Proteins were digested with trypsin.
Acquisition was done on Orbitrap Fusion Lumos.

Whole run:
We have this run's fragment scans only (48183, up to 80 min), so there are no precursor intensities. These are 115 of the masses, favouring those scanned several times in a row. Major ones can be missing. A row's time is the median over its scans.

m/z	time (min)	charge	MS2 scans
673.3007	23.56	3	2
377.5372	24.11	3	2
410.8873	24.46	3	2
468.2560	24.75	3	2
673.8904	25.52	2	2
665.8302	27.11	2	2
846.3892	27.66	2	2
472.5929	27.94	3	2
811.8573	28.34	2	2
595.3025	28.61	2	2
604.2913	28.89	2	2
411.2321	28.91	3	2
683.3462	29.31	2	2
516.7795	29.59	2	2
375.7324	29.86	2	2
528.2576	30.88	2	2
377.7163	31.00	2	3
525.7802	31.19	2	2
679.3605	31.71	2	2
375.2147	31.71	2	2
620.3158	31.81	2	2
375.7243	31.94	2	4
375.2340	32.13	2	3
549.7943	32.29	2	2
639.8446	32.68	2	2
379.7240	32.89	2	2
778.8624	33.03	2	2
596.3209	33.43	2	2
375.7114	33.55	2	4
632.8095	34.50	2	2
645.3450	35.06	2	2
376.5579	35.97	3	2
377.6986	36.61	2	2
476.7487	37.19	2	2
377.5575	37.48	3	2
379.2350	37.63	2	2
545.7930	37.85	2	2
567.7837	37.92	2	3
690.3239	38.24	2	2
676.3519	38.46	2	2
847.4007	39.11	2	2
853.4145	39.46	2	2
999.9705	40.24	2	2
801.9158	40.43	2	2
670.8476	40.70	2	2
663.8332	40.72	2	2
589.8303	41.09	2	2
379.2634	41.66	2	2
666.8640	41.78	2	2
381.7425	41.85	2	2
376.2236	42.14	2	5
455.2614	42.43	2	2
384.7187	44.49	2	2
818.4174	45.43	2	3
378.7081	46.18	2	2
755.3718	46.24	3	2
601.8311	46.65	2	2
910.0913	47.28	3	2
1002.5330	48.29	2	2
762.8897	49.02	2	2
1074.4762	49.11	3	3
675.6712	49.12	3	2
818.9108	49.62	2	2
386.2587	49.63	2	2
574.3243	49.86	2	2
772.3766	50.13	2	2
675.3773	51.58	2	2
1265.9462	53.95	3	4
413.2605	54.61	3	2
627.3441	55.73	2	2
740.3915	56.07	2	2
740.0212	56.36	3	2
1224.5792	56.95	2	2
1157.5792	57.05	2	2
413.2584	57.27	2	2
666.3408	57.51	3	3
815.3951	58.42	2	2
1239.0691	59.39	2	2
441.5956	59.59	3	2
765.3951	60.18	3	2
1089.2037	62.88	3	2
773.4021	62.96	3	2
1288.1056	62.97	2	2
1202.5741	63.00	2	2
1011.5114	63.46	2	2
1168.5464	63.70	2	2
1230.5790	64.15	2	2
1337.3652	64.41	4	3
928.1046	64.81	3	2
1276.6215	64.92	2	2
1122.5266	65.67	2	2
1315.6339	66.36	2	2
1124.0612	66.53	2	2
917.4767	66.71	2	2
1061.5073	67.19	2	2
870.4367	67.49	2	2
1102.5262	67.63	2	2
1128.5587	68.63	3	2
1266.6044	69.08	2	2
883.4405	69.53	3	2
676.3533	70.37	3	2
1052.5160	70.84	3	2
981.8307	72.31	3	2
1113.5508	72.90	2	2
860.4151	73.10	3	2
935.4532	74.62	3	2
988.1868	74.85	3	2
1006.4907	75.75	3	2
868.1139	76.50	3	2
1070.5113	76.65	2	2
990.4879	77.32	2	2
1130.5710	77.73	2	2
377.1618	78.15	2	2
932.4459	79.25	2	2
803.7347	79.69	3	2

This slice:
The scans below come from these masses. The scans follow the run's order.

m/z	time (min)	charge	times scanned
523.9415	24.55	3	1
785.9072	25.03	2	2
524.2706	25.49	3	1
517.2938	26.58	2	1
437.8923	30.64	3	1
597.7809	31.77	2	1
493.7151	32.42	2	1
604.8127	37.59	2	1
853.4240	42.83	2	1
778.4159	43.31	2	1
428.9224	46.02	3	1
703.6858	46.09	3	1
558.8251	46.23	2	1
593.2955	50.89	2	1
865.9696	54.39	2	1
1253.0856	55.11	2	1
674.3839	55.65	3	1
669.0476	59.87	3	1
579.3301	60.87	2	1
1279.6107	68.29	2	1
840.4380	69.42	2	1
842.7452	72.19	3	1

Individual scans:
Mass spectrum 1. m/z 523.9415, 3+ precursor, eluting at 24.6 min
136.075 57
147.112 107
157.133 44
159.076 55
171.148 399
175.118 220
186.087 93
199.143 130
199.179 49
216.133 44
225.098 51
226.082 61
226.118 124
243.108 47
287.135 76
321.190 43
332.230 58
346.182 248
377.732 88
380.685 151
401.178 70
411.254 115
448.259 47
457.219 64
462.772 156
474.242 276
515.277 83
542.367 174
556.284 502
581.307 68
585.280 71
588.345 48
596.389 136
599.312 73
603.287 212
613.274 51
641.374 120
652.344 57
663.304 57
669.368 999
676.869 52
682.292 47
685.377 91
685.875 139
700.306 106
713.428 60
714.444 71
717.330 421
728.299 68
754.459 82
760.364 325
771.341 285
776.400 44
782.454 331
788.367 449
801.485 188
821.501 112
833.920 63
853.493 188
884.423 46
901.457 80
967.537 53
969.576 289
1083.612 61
Annotated peaks: 175.118 -> y1, 346.182 -> y3, 474.242 -> y4, 603.287 -> y5, 717.330 -> y6, 788.367 -> y7, 901.457 -> y8, 556.284 -> b5, 669.368 -> b6, 782.454 -> b7, 853.493 -> b8, 967.537 -> b9, 457.219 -> y4-NH3, 585.280 -> y5-H2O, 700.306 -> y6-NH3, 771.341 -> y7-NH3, 884.423 -> y8-NH3, 652.344 -> b6-NH3, 641.374 -> a6, 754.459 -> a7, 186.087 -> AN internal
Sequence: NGRVEIIANEQGNR
Chance of being right: 0.99

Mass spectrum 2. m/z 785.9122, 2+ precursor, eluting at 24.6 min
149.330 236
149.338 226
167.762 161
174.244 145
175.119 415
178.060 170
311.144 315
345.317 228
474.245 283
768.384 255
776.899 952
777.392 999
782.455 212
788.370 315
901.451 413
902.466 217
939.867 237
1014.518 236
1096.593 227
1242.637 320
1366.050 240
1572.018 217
Annotated peaks: 175.119 -> y1, 474.245 -> y4, 788.370 -> y7, 901.451 -> y8, 1014.518 -> y9, 1242.637 -> y11, 782.455 -> b7, 1096.593 -> b10, 311.144 -> b3-NH3, 776.899 -> p-NH3²⁺
Sequence: NGRVEIIANEQGNR via the M+1 peak
Chance of being right: 0.90

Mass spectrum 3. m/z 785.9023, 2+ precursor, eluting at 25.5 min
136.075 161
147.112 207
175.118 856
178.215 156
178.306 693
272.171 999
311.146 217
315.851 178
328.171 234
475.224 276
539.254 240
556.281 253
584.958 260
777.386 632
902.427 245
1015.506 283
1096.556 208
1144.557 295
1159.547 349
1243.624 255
Relative to scan 1, the neutral mass is about 0.99 Da heavier. Recurring here: scan 1's b5 and y1. Shifted by that mass: that scan's y4 to 475.224, y8 to 902.427.
Annotated peaks: 175.118 -> y1, 475.224 -> y4, 902.427 -> y8, 1015.506 -> y9, 1144.557 -> y10, 1243.624 -> y11, 328.171 -> b3, 556.281 -> b5, 311.146 -> b3-NH3, 539.254 -> b5-NH3, 777.386 -> p-NH3²⁺
Sequence: NGRVEIIANEQGN(deam)R
Chance of being right: 0.80
Competing matches: NGRVEIIANEQ(deam)GNR [0.05]
Localization is not certain.

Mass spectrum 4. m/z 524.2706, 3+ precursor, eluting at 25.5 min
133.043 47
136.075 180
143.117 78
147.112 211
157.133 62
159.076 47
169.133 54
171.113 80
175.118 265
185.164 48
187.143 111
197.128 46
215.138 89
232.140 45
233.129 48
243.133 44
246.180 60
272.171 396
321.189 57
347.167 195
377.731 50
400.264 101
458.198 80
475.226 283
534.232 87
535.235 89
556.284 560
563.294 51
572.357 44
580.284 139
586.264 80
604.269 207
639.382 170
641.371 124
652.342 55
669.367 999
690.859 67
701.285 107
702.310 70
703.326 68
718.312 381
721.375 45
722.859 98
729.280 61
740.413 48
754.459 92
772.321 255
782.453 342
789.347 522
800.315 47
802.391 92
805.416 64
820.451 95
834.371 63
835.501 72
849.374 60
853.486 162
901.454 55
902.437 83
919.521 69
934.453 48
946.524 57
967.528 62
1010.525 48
Against scan 1, this peptide measures about 0.99 Da heavier. The peaks in common include scan 1's b5, b6, b7, b8, b9 and y1. Moved by the same mass: that scan's y3 to 347.167, y4 to 475.226, y5 to 604.269, y6 to 718.312, y7 to 789.347.
Annotated peaks: 175.118 -> y1, 347.167 -> y3, 475.226 -> y4, 604.269 -> y5, 718.312 -> y6, 789.347 -> y7, 902.437 -> y8, 556.284 -> b5, 669.367 -> b6, 782.453 -> b7, 853.486 -> b8, 967.528 -> b9, 458.198 -> y4-NH3, 701.285 -> y6-NH3, 772.321 -> y7-NH3, 652.342 -> b6-NH3, 641.371 -> a6, 754.459 -> a7, 215.138 -> EI-CO internal, 243.133 -> EI internal
Sequence: NGRVEIIANEQGN(deam)R
Chance of being right: 0.95

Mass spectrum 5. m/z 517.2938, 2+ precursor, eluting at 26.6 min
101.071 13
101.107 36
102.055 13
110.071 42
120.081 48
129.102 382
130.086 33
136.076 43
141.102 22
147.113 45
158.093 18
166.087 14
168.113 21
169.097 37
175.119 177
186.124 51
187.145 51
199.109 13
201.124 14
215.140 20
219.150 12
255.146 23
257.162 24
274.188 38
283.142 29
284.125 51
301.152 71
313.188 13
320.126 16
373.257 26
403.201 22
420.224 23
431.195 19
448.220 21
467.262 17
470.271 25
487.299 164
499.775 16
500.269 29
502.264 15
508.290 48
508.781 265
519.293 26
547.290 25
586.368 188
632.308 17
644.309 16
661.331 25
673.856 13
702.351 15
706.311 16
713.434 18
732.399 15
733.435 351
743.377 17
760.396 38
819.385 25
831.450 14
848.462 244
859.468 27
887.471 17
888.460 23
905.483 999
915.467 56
Annotated peaks: 175.119 -> y1, 586.368 -> y5, 733.435 -> y6, 848.462 -> y7, 905.483 -> y8, 186.124 -> b2, 301.152 -> b3, 448.220 -> b4, 859.468 -> b8, 158.093 -> y1-NH3, 887.471 -> y8-H2O, 888.460 -> y8-NH3, 168.113 -> b2-H2O, 169.097 -> b2-NH3, 283.142 -> b3-H2O, 284.125 -> b3-NH3, 431.195 -> b4-NH3, 101.107 -> a1, 420.224 -> a4, 508.290 -> p-H2O²⁺, 508.781 -> p-NH3²⁺, 320.126 -> GDF internal, 120.081 -> F immonium
Sequence: KGDFINAIR
Chance of being right: 0.99

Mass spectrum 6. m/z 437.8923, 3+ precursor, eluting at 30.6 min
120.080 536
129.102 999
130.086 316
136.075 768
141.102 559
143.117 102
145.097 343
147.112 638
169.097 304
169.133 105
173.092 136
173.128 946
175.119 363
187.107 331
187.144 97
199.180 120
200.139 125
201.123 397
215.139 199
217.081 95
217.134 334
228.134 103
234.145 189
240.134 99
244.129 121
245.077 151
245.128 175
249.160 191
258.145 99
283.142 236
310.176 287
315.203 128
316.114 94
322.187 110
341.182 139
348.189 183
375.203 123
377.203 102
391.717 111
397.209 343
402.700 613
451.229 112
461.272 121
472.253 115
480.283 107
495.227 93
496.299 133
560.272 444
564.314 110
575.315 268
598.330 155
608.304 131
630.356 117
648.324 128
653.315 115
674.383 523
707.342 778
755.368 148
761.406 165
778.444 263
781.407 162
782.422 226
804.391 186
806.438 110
Annotated peaks: 175.119 -> y1, 496.299 -> y4, 782.422 -> y7, 391.717 -> y7²⁺, 245.077 -> b2, 560.272 -> b11-H2O²⁺, 217.081 -> a2
Sequence: EDLTASAQHALR
Chance of being right: 0.55
Competing matches: something unlisted [0.45]

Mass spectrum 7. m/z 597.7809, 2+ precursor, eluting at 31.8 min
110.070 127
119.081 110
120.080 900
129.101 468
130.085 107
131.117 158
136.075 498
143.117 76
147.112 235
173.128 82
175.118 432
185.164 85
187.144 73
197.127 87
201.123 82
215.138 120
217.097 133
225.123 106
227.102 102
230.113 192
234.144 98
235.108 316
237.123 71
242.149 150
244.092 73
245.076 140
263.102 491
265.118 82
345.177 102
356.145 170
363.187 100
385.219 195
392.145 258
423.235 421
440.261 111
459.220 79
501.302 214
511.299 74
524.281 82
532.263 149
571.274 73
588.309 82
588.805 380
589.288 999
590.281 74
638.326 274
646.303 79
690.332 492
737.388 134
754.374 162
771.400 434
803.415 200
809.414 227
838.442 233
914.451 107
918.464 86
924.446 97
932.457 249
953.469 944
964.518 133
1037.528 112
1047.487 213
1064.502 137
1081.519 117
Annotated peaks: 147.112 -> y1, 234.144 -> y2, 363.187 -> y3, 589.288 -> y5, 690.332 -> y6, 803.415 -> y7, 932.457 -> y8, 1047.487 -> y9, 263.102 -> b2, 392.145 -> b3, 129.101 -> y1-H2O, 130.085 -> y1-NH3, 345.177 -> y3-H2O, 571.274 -> y5-H2O, 914.451 -> y8-H2O, 235.108 -> a2, 356.145 -> PEE internal, 120.080 -> F immonium
Sequence: FDELTPEESK
Chance of being right: 0.99

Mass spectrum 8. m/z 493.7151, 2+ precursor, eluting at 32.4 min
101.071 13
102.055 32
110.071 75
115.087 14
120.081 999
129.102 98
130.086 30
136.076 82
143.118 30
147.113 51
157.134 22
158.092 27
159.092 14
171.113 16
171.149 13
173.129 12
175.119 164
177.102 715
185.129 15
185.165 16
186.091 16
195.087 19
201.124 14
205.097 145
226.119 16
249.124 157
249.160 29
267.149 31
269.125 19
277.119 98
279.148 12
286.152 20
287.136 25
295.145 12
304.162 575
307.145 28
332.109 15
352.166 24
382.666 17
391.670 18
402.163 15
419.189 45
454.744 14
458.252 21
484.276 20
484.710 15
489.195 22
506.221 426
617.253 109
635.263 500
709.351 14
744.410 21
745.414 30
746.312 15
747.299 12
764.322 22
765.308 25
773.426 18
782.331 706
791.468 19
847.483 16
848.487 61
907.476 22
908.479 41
Annotated peaks: 175.119 -> y1, 304.162 -> y2, 419.189 -> y3, 506.221 -> y4, 635.263 -> y5, 782.331 -> y6, 391.670 -> y6²⁺, 205.097 -> b2, 352.166 -> b3, 158.092 -> y1-NH3, 286.152 -> y2-H2O, 287.136 -> y2-NH3, 402.163 -> y3-NH3, 489.195 -> y4-NH3, 617.253 -> y5-H2O, 764.322 -> y6-H2O, 765.308 -> y6-NH3, 382.666 -> y6-H2O²⁺, 177.102 -> a2, 484.710 -> p-H2O²⁺, 249.124 -> FE-CO internal, 267.149 -> FF-CO internal, 277.119 -> FE internal, 295.145 -> FF internal, 332.109 -> ESD internal, 102.055 -> E immonium, 120.081 -> F immonium
Sequence: GFFESDER
Chance of being right: 0.99

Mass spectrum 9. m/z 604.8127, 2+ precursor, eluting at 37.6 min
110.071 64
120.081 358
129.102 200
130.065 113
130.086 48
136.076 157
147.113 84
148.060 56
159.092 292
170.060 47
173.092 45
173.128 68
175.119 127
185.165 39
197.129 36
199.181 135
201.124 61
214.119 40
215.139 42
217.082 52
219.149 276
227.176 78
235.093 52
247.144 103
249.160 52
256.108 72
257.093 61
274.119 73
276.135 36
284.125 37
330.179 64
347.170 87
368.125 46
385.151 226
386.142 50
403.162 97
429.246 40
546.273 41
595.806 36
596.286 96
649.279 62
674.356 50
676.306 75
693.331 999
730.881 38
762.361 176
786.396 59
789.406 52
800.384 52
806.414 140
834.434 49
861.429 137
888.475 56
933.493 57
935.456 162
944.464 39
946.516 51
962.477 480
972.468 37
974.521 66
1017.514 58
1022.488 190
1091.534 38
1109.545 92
Annotated peaks: 148.060 -> y1, 235.093 -> y2, 649.279 -> y5, 762.361 -> y6, 861.429 -> y7, 962.477 -> y8, 1109.545 -> y9, 247.144 -> b2, 974.521 -> b8, 217.082 -> y2-H2O, 944.464 -> y8-H2O, 1091.534 -> y9-H2O, 546.273 -> y9-H2O²⁺, 330.179 -> b3-H2O, 429.246 -> b4-H2O, 219.149 -> a2, 595.806 -> p-H2O²⁺, 120.081 -> F immonium
Sequence: VFTVLREESE
Chance of being right: 0.99

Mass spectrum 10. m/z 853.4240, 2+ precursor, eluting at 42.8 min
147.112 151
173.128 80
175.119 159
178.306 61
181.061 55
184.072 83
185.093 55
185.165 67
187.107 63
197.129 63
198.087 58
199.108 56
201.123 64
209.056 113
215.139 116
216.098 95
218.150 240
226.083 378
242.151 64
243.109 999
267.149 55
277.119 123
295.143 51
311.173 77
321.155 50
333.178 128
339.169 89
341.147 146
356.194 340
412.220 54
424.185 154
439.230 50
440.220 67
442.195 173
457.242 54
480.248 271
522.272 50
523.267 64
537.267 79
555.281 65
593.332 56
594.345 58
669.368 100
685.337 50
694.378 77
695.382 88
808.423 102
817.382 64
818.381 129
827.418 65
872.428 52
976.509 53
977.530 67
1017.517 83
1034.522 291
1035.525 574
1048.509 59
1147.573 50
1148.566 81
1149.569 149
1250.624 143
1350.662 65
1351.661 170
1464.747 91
Annotated peaks: -
Sequence: no peptide assigned

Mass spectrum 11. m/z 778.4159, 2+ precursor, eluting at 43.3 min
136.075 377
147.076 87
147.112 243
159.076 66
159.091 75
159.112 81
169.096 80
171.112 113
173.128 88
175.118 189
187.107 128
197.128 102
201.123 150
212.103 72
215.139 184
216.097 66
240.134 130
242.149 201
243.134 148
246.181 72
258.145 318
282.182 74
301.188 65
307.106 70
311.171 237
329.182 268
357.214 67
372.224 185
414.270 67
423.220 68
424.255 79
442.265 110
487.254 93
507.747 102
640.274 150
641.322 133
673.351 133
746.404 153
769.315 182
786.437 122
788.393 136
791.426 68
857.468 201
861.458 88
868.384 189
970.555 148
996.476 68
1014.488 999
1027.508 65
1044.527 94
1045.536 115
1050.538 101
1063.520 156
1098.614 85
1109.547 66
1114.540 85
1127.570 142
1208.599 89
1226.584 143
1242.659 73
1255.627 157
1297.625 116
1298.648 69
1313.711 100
Annotated peaks: 147.112 -> y1, 372.224 -> y4, 487.254 -> y5, 673.351 -> y7, 786.437 -> y8, 857.468 -> y9, 970.555 -> y10, 1098.614 -> y12, 1242.659 -> y14, 1313.711 -> y15, 243.134 -> b2, 201.123 -> y2-NH3, 215.139 -> a2, 216.097 -> AGS internal, 242.149 -> GAL internal, 329.182 -> SGAL internal
Sequence: LEAGSGALALSVDGPAK
Chance of being right: 0.90

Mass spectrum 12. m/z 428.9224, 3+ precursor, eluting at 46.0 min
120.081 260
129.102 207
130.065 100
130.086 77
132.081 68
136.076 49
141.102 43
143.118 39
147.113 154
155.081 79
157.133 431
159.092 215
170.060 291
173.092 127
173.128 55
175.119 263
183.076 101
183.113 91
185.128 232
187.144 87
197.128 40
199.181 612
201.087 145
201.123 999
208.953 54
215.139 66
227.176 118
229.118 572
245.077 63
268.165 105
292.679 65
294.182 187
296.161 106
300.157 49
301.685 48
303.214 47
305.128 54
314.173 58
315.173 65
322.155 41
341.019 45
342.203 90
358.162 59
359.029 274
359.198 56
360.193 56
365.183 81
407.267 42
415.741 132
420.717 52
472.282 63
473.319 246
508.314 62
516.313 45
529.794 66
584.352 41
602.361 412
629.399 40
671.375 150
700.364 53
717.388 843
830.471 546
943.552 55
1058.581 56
Annotated peaks: 175.119 -> y1, 303.214 -> y2, 473.319 -> y4, 602.361 -> y5, 301.685 -> y5²⁺, 717.388 -> y6, 359.198 -> y6²⁺, 830.471 -> y7, 415.741 -> y7²⁺, 943.552 -> y8, 472.282 -> y8²⁺, 1058.581 -> y9, 529.794 -> y9²⁺, 227.176 -> b2, 342.203 -> b3, 584.352 -> y5-H2O, 292.679 -> y5-H2O²⁺, 700.364 -> y6-NH3, 199.181 -> a2, 300.157 -> EGL internal, 358.162 -> LDE internal
Sequence: LIDLLDEGLKR
Chance of being right: 0.99

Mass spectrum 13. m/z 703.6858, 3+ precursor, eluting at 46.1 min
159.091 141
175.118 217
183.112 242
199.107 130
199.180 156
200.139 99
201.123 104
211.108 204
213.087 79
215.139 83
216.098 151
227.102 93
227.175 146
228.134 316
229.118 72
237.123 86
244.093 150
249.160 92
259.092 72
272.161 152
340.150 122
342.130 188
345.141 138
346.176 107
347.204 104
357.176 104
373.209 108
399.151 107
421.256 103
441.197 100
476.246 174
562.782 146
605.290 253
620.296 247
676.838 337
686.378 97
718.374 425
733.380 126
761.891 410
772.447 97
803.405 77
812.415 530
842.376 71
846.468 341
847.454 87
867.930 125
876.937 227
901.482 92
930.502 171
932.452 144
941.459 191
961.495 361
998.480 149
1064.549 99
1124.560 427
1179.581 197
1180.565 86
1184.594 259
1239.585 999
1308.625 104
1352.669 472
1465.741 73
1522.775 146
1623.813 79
Annotated peaks: 175.118 -> y1, 347.204 -> y3, 476.246 -> y4, 605.290 -> y5, 718.374 -> y6, 846.468 -> y7, 961.495 -> y8, 1124.560 -> y9, 562.782 -> y9²⁺, 1239.585 -> y10, 620.296 -> y10²⁺, 1352.669 -> y11, 676.838 -> y11²⁺, 1465.741 -> y12, 733.380 -> y12²⁺, 1522.775 -> y13, 761.891 -> y13²⁺, 1623.813 -> y14, 812.415 -> y14²⁺, 876.937 -> y15²⁺, 941.459 -> y16²⁺, 998.480 -> y17²⁺, 228.134 -> b2, 357.176 -> b3, 932.452 -> b16²⁺, 803.405 -> y14-H2O²⁺, 867.930 -> y15-H2O²⁺, 211.108 -> b2-NH3, 340.150 -> b3-NH3, 200.139 -> a2, 199.180 -> LI-CO internal, 201.123 -> ID-CO internal, 216.098 -> NE-CO internal, 227.175 -> LI internal, 229.118 -> ID internal, 244.093 -> NE internal, 259.092 -> EE internal, 272.161 -> TGL internal
Sequence: LNEETGLIDYDKLEETAR
Chance of being right: 0.99

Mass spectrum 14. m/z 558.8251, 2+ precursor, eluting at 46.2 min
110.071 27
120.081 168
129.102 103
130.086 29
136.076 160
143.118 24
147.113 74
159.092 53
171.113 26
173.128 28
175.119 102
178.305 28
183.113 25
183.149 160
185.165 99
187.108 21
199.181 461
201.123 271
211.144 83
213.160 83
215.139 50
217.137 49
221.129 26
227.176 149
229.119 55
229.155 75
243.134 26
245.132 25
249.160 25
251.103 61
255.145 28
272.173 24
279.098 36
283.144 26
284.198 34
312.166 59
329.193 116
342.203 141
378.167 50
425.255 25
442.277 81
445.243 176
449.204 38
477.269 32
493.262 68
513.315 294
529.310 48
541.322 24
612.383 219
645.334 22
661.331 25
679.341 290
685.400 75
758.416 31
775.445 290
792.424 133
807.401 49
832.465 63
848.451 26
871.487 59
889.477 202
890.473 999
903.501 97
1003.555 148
Annotated peaks: 175.119 -> y1, 272.173 -> y2, 329.193 -> y3, 442.277 -> y4, 513.315 -> y5, 612.383 -> y6, 775.445 -> y7, 890.473 -> y8, 1003.555 -> y9, 227.176 -> b2, 342.203 -> b3, 255.145 -> y2-NH3, 312.166 -> y3-NH3, 425.255 -> y4-NH3, 758.416 -> y7-NH3, 199.181 -> a2, 143.118 -> VA-CO internal, 171.113 -> VA internal, 201.123 -> LD-CO internal, 229.119 -> LD internal, 251.103 -> DY-CO internal, 279.098 -> DY internal, 284.198 -> VAI internal, 378.167 -> DYV internal, 449.204 -> DYVA internal, 136.076 -> Y immonium
Sequence: LLDYVAIGPR
Chance of being right: 0.99

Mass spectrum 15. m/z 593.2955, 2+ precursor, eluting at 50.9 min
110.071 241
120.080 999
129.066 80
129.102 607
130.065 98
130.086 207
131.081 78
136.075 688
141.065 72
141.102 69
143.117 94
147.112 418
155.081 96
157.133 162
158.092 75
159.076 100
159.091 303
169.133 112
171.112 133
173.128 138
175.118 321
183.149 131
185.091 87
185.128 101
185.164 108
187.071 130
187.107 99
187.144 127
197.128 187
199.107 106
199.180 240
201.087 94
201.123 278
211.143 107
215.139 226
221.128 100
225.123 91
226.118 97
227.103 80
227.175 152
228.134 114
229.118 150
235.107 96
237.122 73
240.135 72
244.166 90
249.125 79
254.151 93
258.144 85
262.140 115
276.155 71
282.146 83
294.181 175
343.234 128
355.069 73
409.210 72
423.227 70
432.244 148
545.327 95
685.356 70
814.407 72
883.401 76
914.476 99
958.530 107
Annotated peaks: 147.112 -> y1, 294.181 -> y2, 409.210 -> y3, 685.356 -> y5, 814.407 -> y6, 187.071 -> b2, 129.102 -> y1-H2O, 130.086 -> y1-NH3, 282.146 -> b3-H2O, 159.076 -> a2, 120.080 -> F immonium, 136.075 -> Y immonium
Sequence: EGLAELYDFK via the M+1 peak
Chance of being right: 0.99

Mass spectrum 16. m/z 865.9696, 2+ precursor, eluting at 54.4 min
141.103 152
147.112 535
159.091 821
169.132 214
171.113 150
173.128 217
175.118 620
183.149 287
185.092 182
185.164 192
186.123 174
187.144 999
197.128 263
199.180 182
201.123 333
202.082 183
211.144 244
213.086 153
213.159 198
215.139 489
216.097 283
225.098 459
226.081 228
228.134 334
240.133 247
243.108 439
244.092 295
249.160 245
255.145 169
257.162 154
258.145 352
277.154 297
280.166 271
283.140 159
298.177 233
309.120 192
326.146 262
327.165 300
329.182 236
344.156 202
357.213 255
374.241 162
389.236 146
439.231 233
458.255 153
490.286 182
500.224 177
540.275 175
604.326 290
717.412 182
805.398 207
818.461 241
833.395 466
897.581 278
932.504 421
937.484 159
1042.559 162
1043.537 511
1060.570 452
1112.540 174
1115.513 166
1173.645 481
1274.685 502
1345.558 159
Annotated peaks: 147.112 -> y1, 389.236 -> y3, 490.286 -> y4, 604.326 -> y5, 717.412 -> y6, 818.461 -> y7, 932.504 -> y8, 1060.570 -> y9, 1173.645 -> y10, 1274.685 -> y11, 215.139 -> b2, 329.182 -> b3, 258.145 -> y2-H2O, 1042.559 -> y9-H2O, 1043.537 -> y9-NH3, 197.128 -> b2-H2O, 439.231 -> b4-H2O, 540.275 -> b5-H2O, 187.144 -> a2, 326.146 -> NQT-H2O internal, 344.156 -> NQT internal
Sequence: TINQTIQNTLNTLEK
Chance of being right: 0.99

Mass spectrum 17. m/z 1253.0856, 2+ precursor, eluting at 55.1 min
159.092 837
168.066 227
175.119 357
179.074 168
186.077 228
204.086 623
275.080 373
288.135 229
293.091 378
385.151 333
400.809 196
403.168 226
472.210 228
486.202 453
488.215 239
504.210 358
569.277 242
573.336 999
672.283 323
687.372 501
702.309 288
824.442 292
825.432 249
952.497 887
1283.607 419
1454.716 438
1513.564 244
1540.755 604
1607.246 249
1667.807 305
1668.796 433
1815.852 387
Annotated peaks: 175.119 -> y1, 573.336 -> y5, 687.372 -> y6, 824.442 -> y7, 952.497 -> y9, 1283.607 -> y12, 1540.755 -> y15, 1668.796 -> y16, 1815.852 -> y17, 403.168 -> b3, 504.210 -> b4, 385.151 -> b3-H2O, 486.202 -> b4-H2O, 672.283 -> b5-H2O, 288.135 -> TW internal, 159.092 -> W immonium
Sequence: DTWTWFQSGIN(deam)TDGAHNPVTTR
Chance of being right: 0.90

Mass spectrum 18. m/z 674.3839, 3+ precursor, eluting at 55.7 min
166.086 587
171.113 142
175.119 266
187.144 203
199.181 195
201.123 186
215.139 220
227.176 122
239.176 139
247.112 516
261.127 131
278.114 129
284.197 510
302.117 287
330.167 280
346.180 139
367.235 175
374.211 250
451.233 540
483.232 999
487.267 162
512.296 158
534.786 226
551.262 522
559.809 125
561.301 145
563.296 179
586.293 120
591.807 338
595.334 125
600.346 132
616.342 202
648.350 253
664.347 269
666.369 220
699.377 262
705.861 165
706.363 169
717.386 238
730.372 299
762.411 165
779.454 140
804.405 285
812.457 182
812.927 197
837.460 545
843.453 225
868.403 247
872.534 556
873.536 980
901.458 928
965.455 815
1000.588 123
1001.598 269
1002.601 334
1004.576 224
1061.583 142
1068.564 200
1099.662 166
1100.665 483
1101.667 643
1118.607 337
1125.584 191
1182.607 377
Annotated peaks: 175.119 -> y1, 512.296 -> y4, 330.167 -> y5²⁺, 730.372 -> y6, 843.453 -> y7, 1068.564 -> y9, 534.786 -> y9²⁺, 1125.584 -> y10, 563.296 -> y10²⁺, 1182.607 -> y11, 591.807 -> y11²⁺, 648.350 -> y12²⁺, 705.861 -> y13²⁺, 762.411 -> y14²⁺, 812.927 -> y15²⁺, 171.113 -> b2, 284.197 -> b3, 595.334 -> y5-CH4SO, 666.369 -> y6-CH4SO, 779.454 -> y7-CH4SO, 1061.583 -> y10-CH4SO, 1118.607 -> y11-CH4SO, 559.809 -> y11-CH4SO²⁺, 706.363 -> y13²⁺ iso1
Sequence: LGLLTLDLGGPQLAM(ox)HSIR
Chance of being right: 0.90

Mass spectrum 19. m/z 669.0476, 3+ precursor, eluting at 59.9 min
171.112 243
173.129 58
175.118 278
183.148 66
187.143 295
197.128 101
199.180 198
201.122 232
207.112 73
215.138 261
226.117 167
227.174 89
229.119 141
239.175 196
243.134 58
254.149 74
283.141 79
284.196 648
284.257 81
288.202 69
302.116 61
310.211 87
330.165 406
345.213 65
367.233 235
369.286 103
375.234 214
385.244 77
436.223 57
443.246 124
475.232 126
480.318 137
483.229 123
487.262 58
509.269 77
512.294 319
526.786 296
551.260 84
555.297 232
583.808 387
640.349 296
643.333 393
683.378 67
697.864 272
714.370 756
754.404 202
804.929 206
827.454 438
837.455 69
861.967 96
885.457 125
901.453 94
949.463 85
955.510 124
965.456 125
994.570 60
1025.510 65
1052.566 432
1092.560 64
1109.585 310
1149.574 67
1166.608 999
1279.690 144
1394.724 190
Compared with scan 18, the neutral mass is about 16.01 Da lighter. Shared peaks include that scan's b2, b3, y1 and y4. Moved by the same mass, divided by the ion's charge: scan 18's y6 to 714.370, y7 to 827.454, y9 to 1052.566, y9²⁺ to 526.786, y10 to 1109.585.
Annotated peaks: 175.118 -> y1, 288.202 -> y2, 375.234 -> y3, 512.294 -> y4, 643.333 -> y5, 714.370 -> y6, 827.454 -> y7, 955.510 -> y8, 1052.566 -> y9, 526.786 -> y9²⁺, 1109.585 -> y10, 555.297 -> y10²⁺, 1166.608 -> y11, 583.808 -> y11²⁺, 1279.690 -> y12, 640.349 -> y12²⁺, 1394.724 -> y13, 697.864 -> y13²⁺, 754.404 -> y14²⁺, 804.929 -> y15²⁺, 171.112 -> b2, 284.196 -> b3, 1092.560 -> y10-NH3, 1149.574 -> y11-NH3, 480.318 -> b5-H2O, 173.129 -> SI-CO internal, 187.143 -> LT-CO internal, 197.128 -> LT-H2O internal, 199.180 -> LL-CO internal, 201.122 -> SI internal, 215.138 -> LT internal, 226.117 -> PQ internal, 227.174 -> LL internal, 229.119 -> LD internal, 283.141 -> GPQ internal, 330.165 -> TLD internal, 385.244 -> GLLT internal, 443.246 -> LTLD internal
Sequence: LGLLTLDLGGPQLAMHSIR
Chance of being right: 0.99

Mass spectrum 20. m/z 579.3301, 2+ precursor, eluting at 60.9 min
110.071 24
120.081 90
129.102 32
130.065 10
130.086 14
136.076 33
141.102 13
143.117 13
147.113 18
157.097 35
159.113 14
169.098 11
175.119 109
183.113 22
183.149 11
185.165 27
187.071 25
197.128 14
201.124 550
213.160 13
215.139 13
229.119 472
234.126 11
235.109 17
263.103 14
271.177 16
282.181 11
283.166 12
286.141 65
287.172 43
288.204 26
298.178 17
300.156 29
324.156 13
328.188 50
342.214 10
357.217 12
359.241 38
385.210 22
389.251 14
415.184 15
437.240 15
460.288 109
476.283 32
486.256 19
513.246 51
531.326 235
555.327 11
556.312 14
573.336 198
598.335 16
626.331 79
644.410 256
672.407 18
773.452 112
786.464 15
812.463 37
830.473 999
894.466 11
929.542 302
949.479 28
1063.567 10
Annotated peaks: 175.119 -> y1, 288.204 -> y2, 359.241 -> y3, 460.288 -> y4, 531.326 -> y5, 644.410 -> y6, 773.452 -> y7, 830.473 -> y8, 929.542 -> y9, 229.119 -> b2, 328.188 -> b3, 385.210 -> b4, 271.177 -> y2-NH3, 342.214 -> y3-NH3, 812.463 -> y8-H2O, 201.124 -> a2, 357.217 -> a4, 129.102 -> VG-CO internal, 157.097 -> VG internal, 185.165 -> LV-CO internal, 187.071 -> GE internal, 213.160 -> LV internal, 286.141 -> VGE internal, 300.156 -> GEL internal
Sequence: DLVGELATAIR
Chance of being right: 0.99

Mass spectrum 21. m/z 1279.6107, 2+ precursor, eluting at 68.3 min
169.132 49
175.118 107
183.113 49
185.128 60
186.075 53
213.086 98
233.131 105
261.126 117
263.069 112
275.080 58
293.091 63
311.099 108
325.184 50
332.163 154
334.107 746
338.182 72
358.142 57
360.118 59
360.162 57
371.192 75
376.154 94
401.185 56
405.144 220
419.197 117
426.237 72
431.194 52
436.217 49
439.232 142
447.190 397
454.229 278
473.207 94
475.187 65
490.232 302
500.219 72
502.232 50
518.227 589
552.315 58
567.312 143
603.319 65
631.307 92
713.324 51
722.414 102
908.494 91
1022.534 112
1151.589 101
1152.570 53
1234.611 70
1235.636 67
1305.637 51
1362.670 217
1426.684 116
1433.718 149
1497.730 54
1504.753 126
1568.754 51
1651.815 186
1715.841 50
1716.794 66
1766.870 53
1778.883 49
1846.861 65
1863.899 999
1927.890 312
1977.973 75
Annotated peaks: 175.118 -> y1, 338.182 -> y2, 439.232 -> y3, 552.315 -> y4, 722.414 -> y6, 908.494 -> y7, 1022.534 -> y8, 1151.589 -> y9, 1426.684 -> y12, 1497.730 -> y13, 1568.754 -> y14, 1715.841 -> y15, 1927.890 -> y17, 334.107 -> b3, 447.190 -> b4, 518.227 -> b5, 631.307 -> b6, 1433.718 -> y13-CH4SO, 1504.753 -> y14-CH4SO, 1651.815 -> y15-CH4SO, 1863.899 -> y17-CH4SO, 454.229 -> b5-CH4SO, 500.219 -> b5-H2O, 567.312 -> b6-CH4SO, 419.197 -> a4, 490.232 -> a5, 603.319 -> a6, 332.163 -> M(ox)IA internal, 376.154 -> DM(ox)I internal, 405.144 -> GAM(ox)E internal, 431.194 -> PDFA internal, 502.232 -> PDFAA internal
Sequence: ADM(ox)IAIPDFAAGAM(ox)ENWGLITYR
Chance of being right: 0.99

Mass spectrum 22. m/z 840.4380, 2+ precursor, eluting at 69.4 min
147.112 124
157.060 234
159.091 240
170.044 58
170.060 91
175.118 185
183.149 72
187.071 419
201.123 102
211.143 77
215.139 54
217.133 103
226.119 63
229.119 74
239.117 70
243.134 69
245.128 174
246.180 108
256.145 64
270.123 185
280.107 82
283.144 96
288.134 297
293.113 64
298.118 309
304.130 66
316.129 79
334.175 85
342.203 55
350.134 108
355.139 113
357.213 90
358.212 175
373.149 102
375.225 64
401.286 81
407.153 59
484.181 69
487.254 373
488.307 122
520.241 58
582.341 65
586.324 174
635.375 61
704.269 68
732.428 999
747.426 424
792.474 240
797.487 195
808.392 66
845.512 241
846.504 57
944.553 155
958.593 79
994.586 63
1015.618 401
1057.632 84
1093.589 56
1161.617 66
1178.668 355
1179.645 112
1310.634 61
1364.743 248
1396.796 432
Annotated peaks: 147.112 -> y1, 246.180 -> y2, 375.225 -> y3, 488.307 -> y4, 635.375 -> y5, 732.428 -> y6, 845.512 -> y7, 958.593 -> y8, 1015.618 -> y9, 1364.743 -> y12, 316.129 -> b2, 373.149 -> b3, 357.213 -> y3-H2O, 298.118 -> b2-H2O, 355.139 -> b3-H2O, 484.181 -> b4-H2O, 704.269 -> b6-H2O, 288.134 -> a2, 183.149 -> LP-CO internal, 187.071 -> GE internal, 201.123 -> EV-CO internal, 211.143 -> LP internal, 215.139 -> LE-CO internal, 217.133 -> PF-CO internal, 229.119 -> EV internal, 243.134 -> LE internal, 245.128 -> PF internal, 293.113 -> EY internal, 334.175 -> YGL internal, 342.203 -> LEV internal, 350.134 -> GEY internal, 358.212 -> LPF internal, 407.153 -> GEYG internal, 487.254 -> PFLE internal, 586.324 -> PFLEV internal, 159.091 -> W immonium
Sequence: EWGEYGLLPFLEVK
Chance of being right: 0.99

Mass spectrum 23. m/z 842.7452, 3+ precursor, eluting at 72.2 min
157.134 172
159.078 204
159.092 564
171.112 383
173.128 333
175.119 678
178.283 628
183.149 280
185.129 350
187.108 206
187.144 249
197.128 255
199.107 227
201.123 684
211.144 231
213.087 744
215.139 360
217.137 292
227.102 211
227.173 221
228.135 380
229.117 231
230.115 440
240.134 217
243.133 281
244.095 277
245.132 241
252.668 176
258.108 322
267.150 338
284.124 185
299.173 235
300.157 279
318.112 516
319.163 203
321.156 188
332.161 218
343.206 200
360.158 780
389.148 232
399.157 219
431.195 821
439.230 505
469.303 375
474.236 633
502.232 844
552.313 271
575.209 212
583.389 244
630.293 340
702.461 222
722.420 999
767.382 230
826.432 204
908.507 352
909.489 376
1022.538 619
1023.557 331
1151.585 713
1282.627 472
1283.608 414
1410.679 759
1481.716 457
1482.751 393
Against scan 21, the neutral mass is about 31.99 Da lighter. Recurring here: that scan's y1, y3, y4, y6, y7, y8 and y9.
Annotated peaks: 175.119 -> y1, 439.230 -> y3, 552.313 -> y4, 722.420 -> y6, 908.507 -> y7, 1022.538 -> y8, 1151.585 -> y9, 1282.627 -> y10, 1410.679 -> y12, 1481.716 -> y13, 318.112 -> b3, 431.195 -> b4, 502.232 -> b5, 321.156 -> y2-NH3, 159.078 -> a2, 474.236 -> a5, 360.158 -> DMI internal, 389.148 -> GAME internal, 159.092 -> W immonium
Sequence: ADMIAIPDFAAGAMENWGLITYR
Chance of being right: 0.99

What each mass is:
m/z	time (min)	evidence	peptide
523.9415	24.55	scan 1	NGRVEIIANEQGNR
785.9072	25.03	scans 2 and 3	NGRVEIIANEQGNR via the M+1 peak
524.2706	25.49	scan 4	NGRVEIIANEQGN(deam)R
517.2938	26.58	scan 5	KGDFINAIR
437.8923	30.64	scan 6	EDLTASAQHALR (uncertain)
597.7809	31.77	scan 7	FDELTPEESK
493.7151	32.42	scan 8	GFFESDER
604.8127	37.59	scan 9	VFTVLREESE
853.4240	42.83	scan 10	unlabelled
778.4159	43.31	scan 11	LEAGSGALALSVDGPAK
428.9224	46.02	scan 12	LIDLLDEGLKR
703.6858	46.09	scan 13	LNEETGLIDYDKLEETAR
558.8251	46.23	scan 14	LLDYVAIGPR
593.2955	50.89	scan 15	EGLAELYDFK via the M+1 peak
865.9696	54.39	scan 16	TINQTIQNTLNTLEK
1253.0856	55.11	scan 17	DTWTWFQSGIN(deam)TDGAHNPVTTR
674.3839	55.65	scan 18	LGLLTLDLGGPQLAM(ox)HSIR
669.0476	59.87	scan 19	LGLLTLDLGGPQLAMHSIR
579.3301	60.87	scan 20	DLVGELATAIR
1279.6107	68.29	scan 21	ADM(ox)IAIPDFAAGAM(ox)ENWGLITYR
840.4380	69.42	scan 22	EWGEYGLLPFLEVK
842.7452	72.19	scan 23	ADMIAIPDFAAGAMENWGLITYR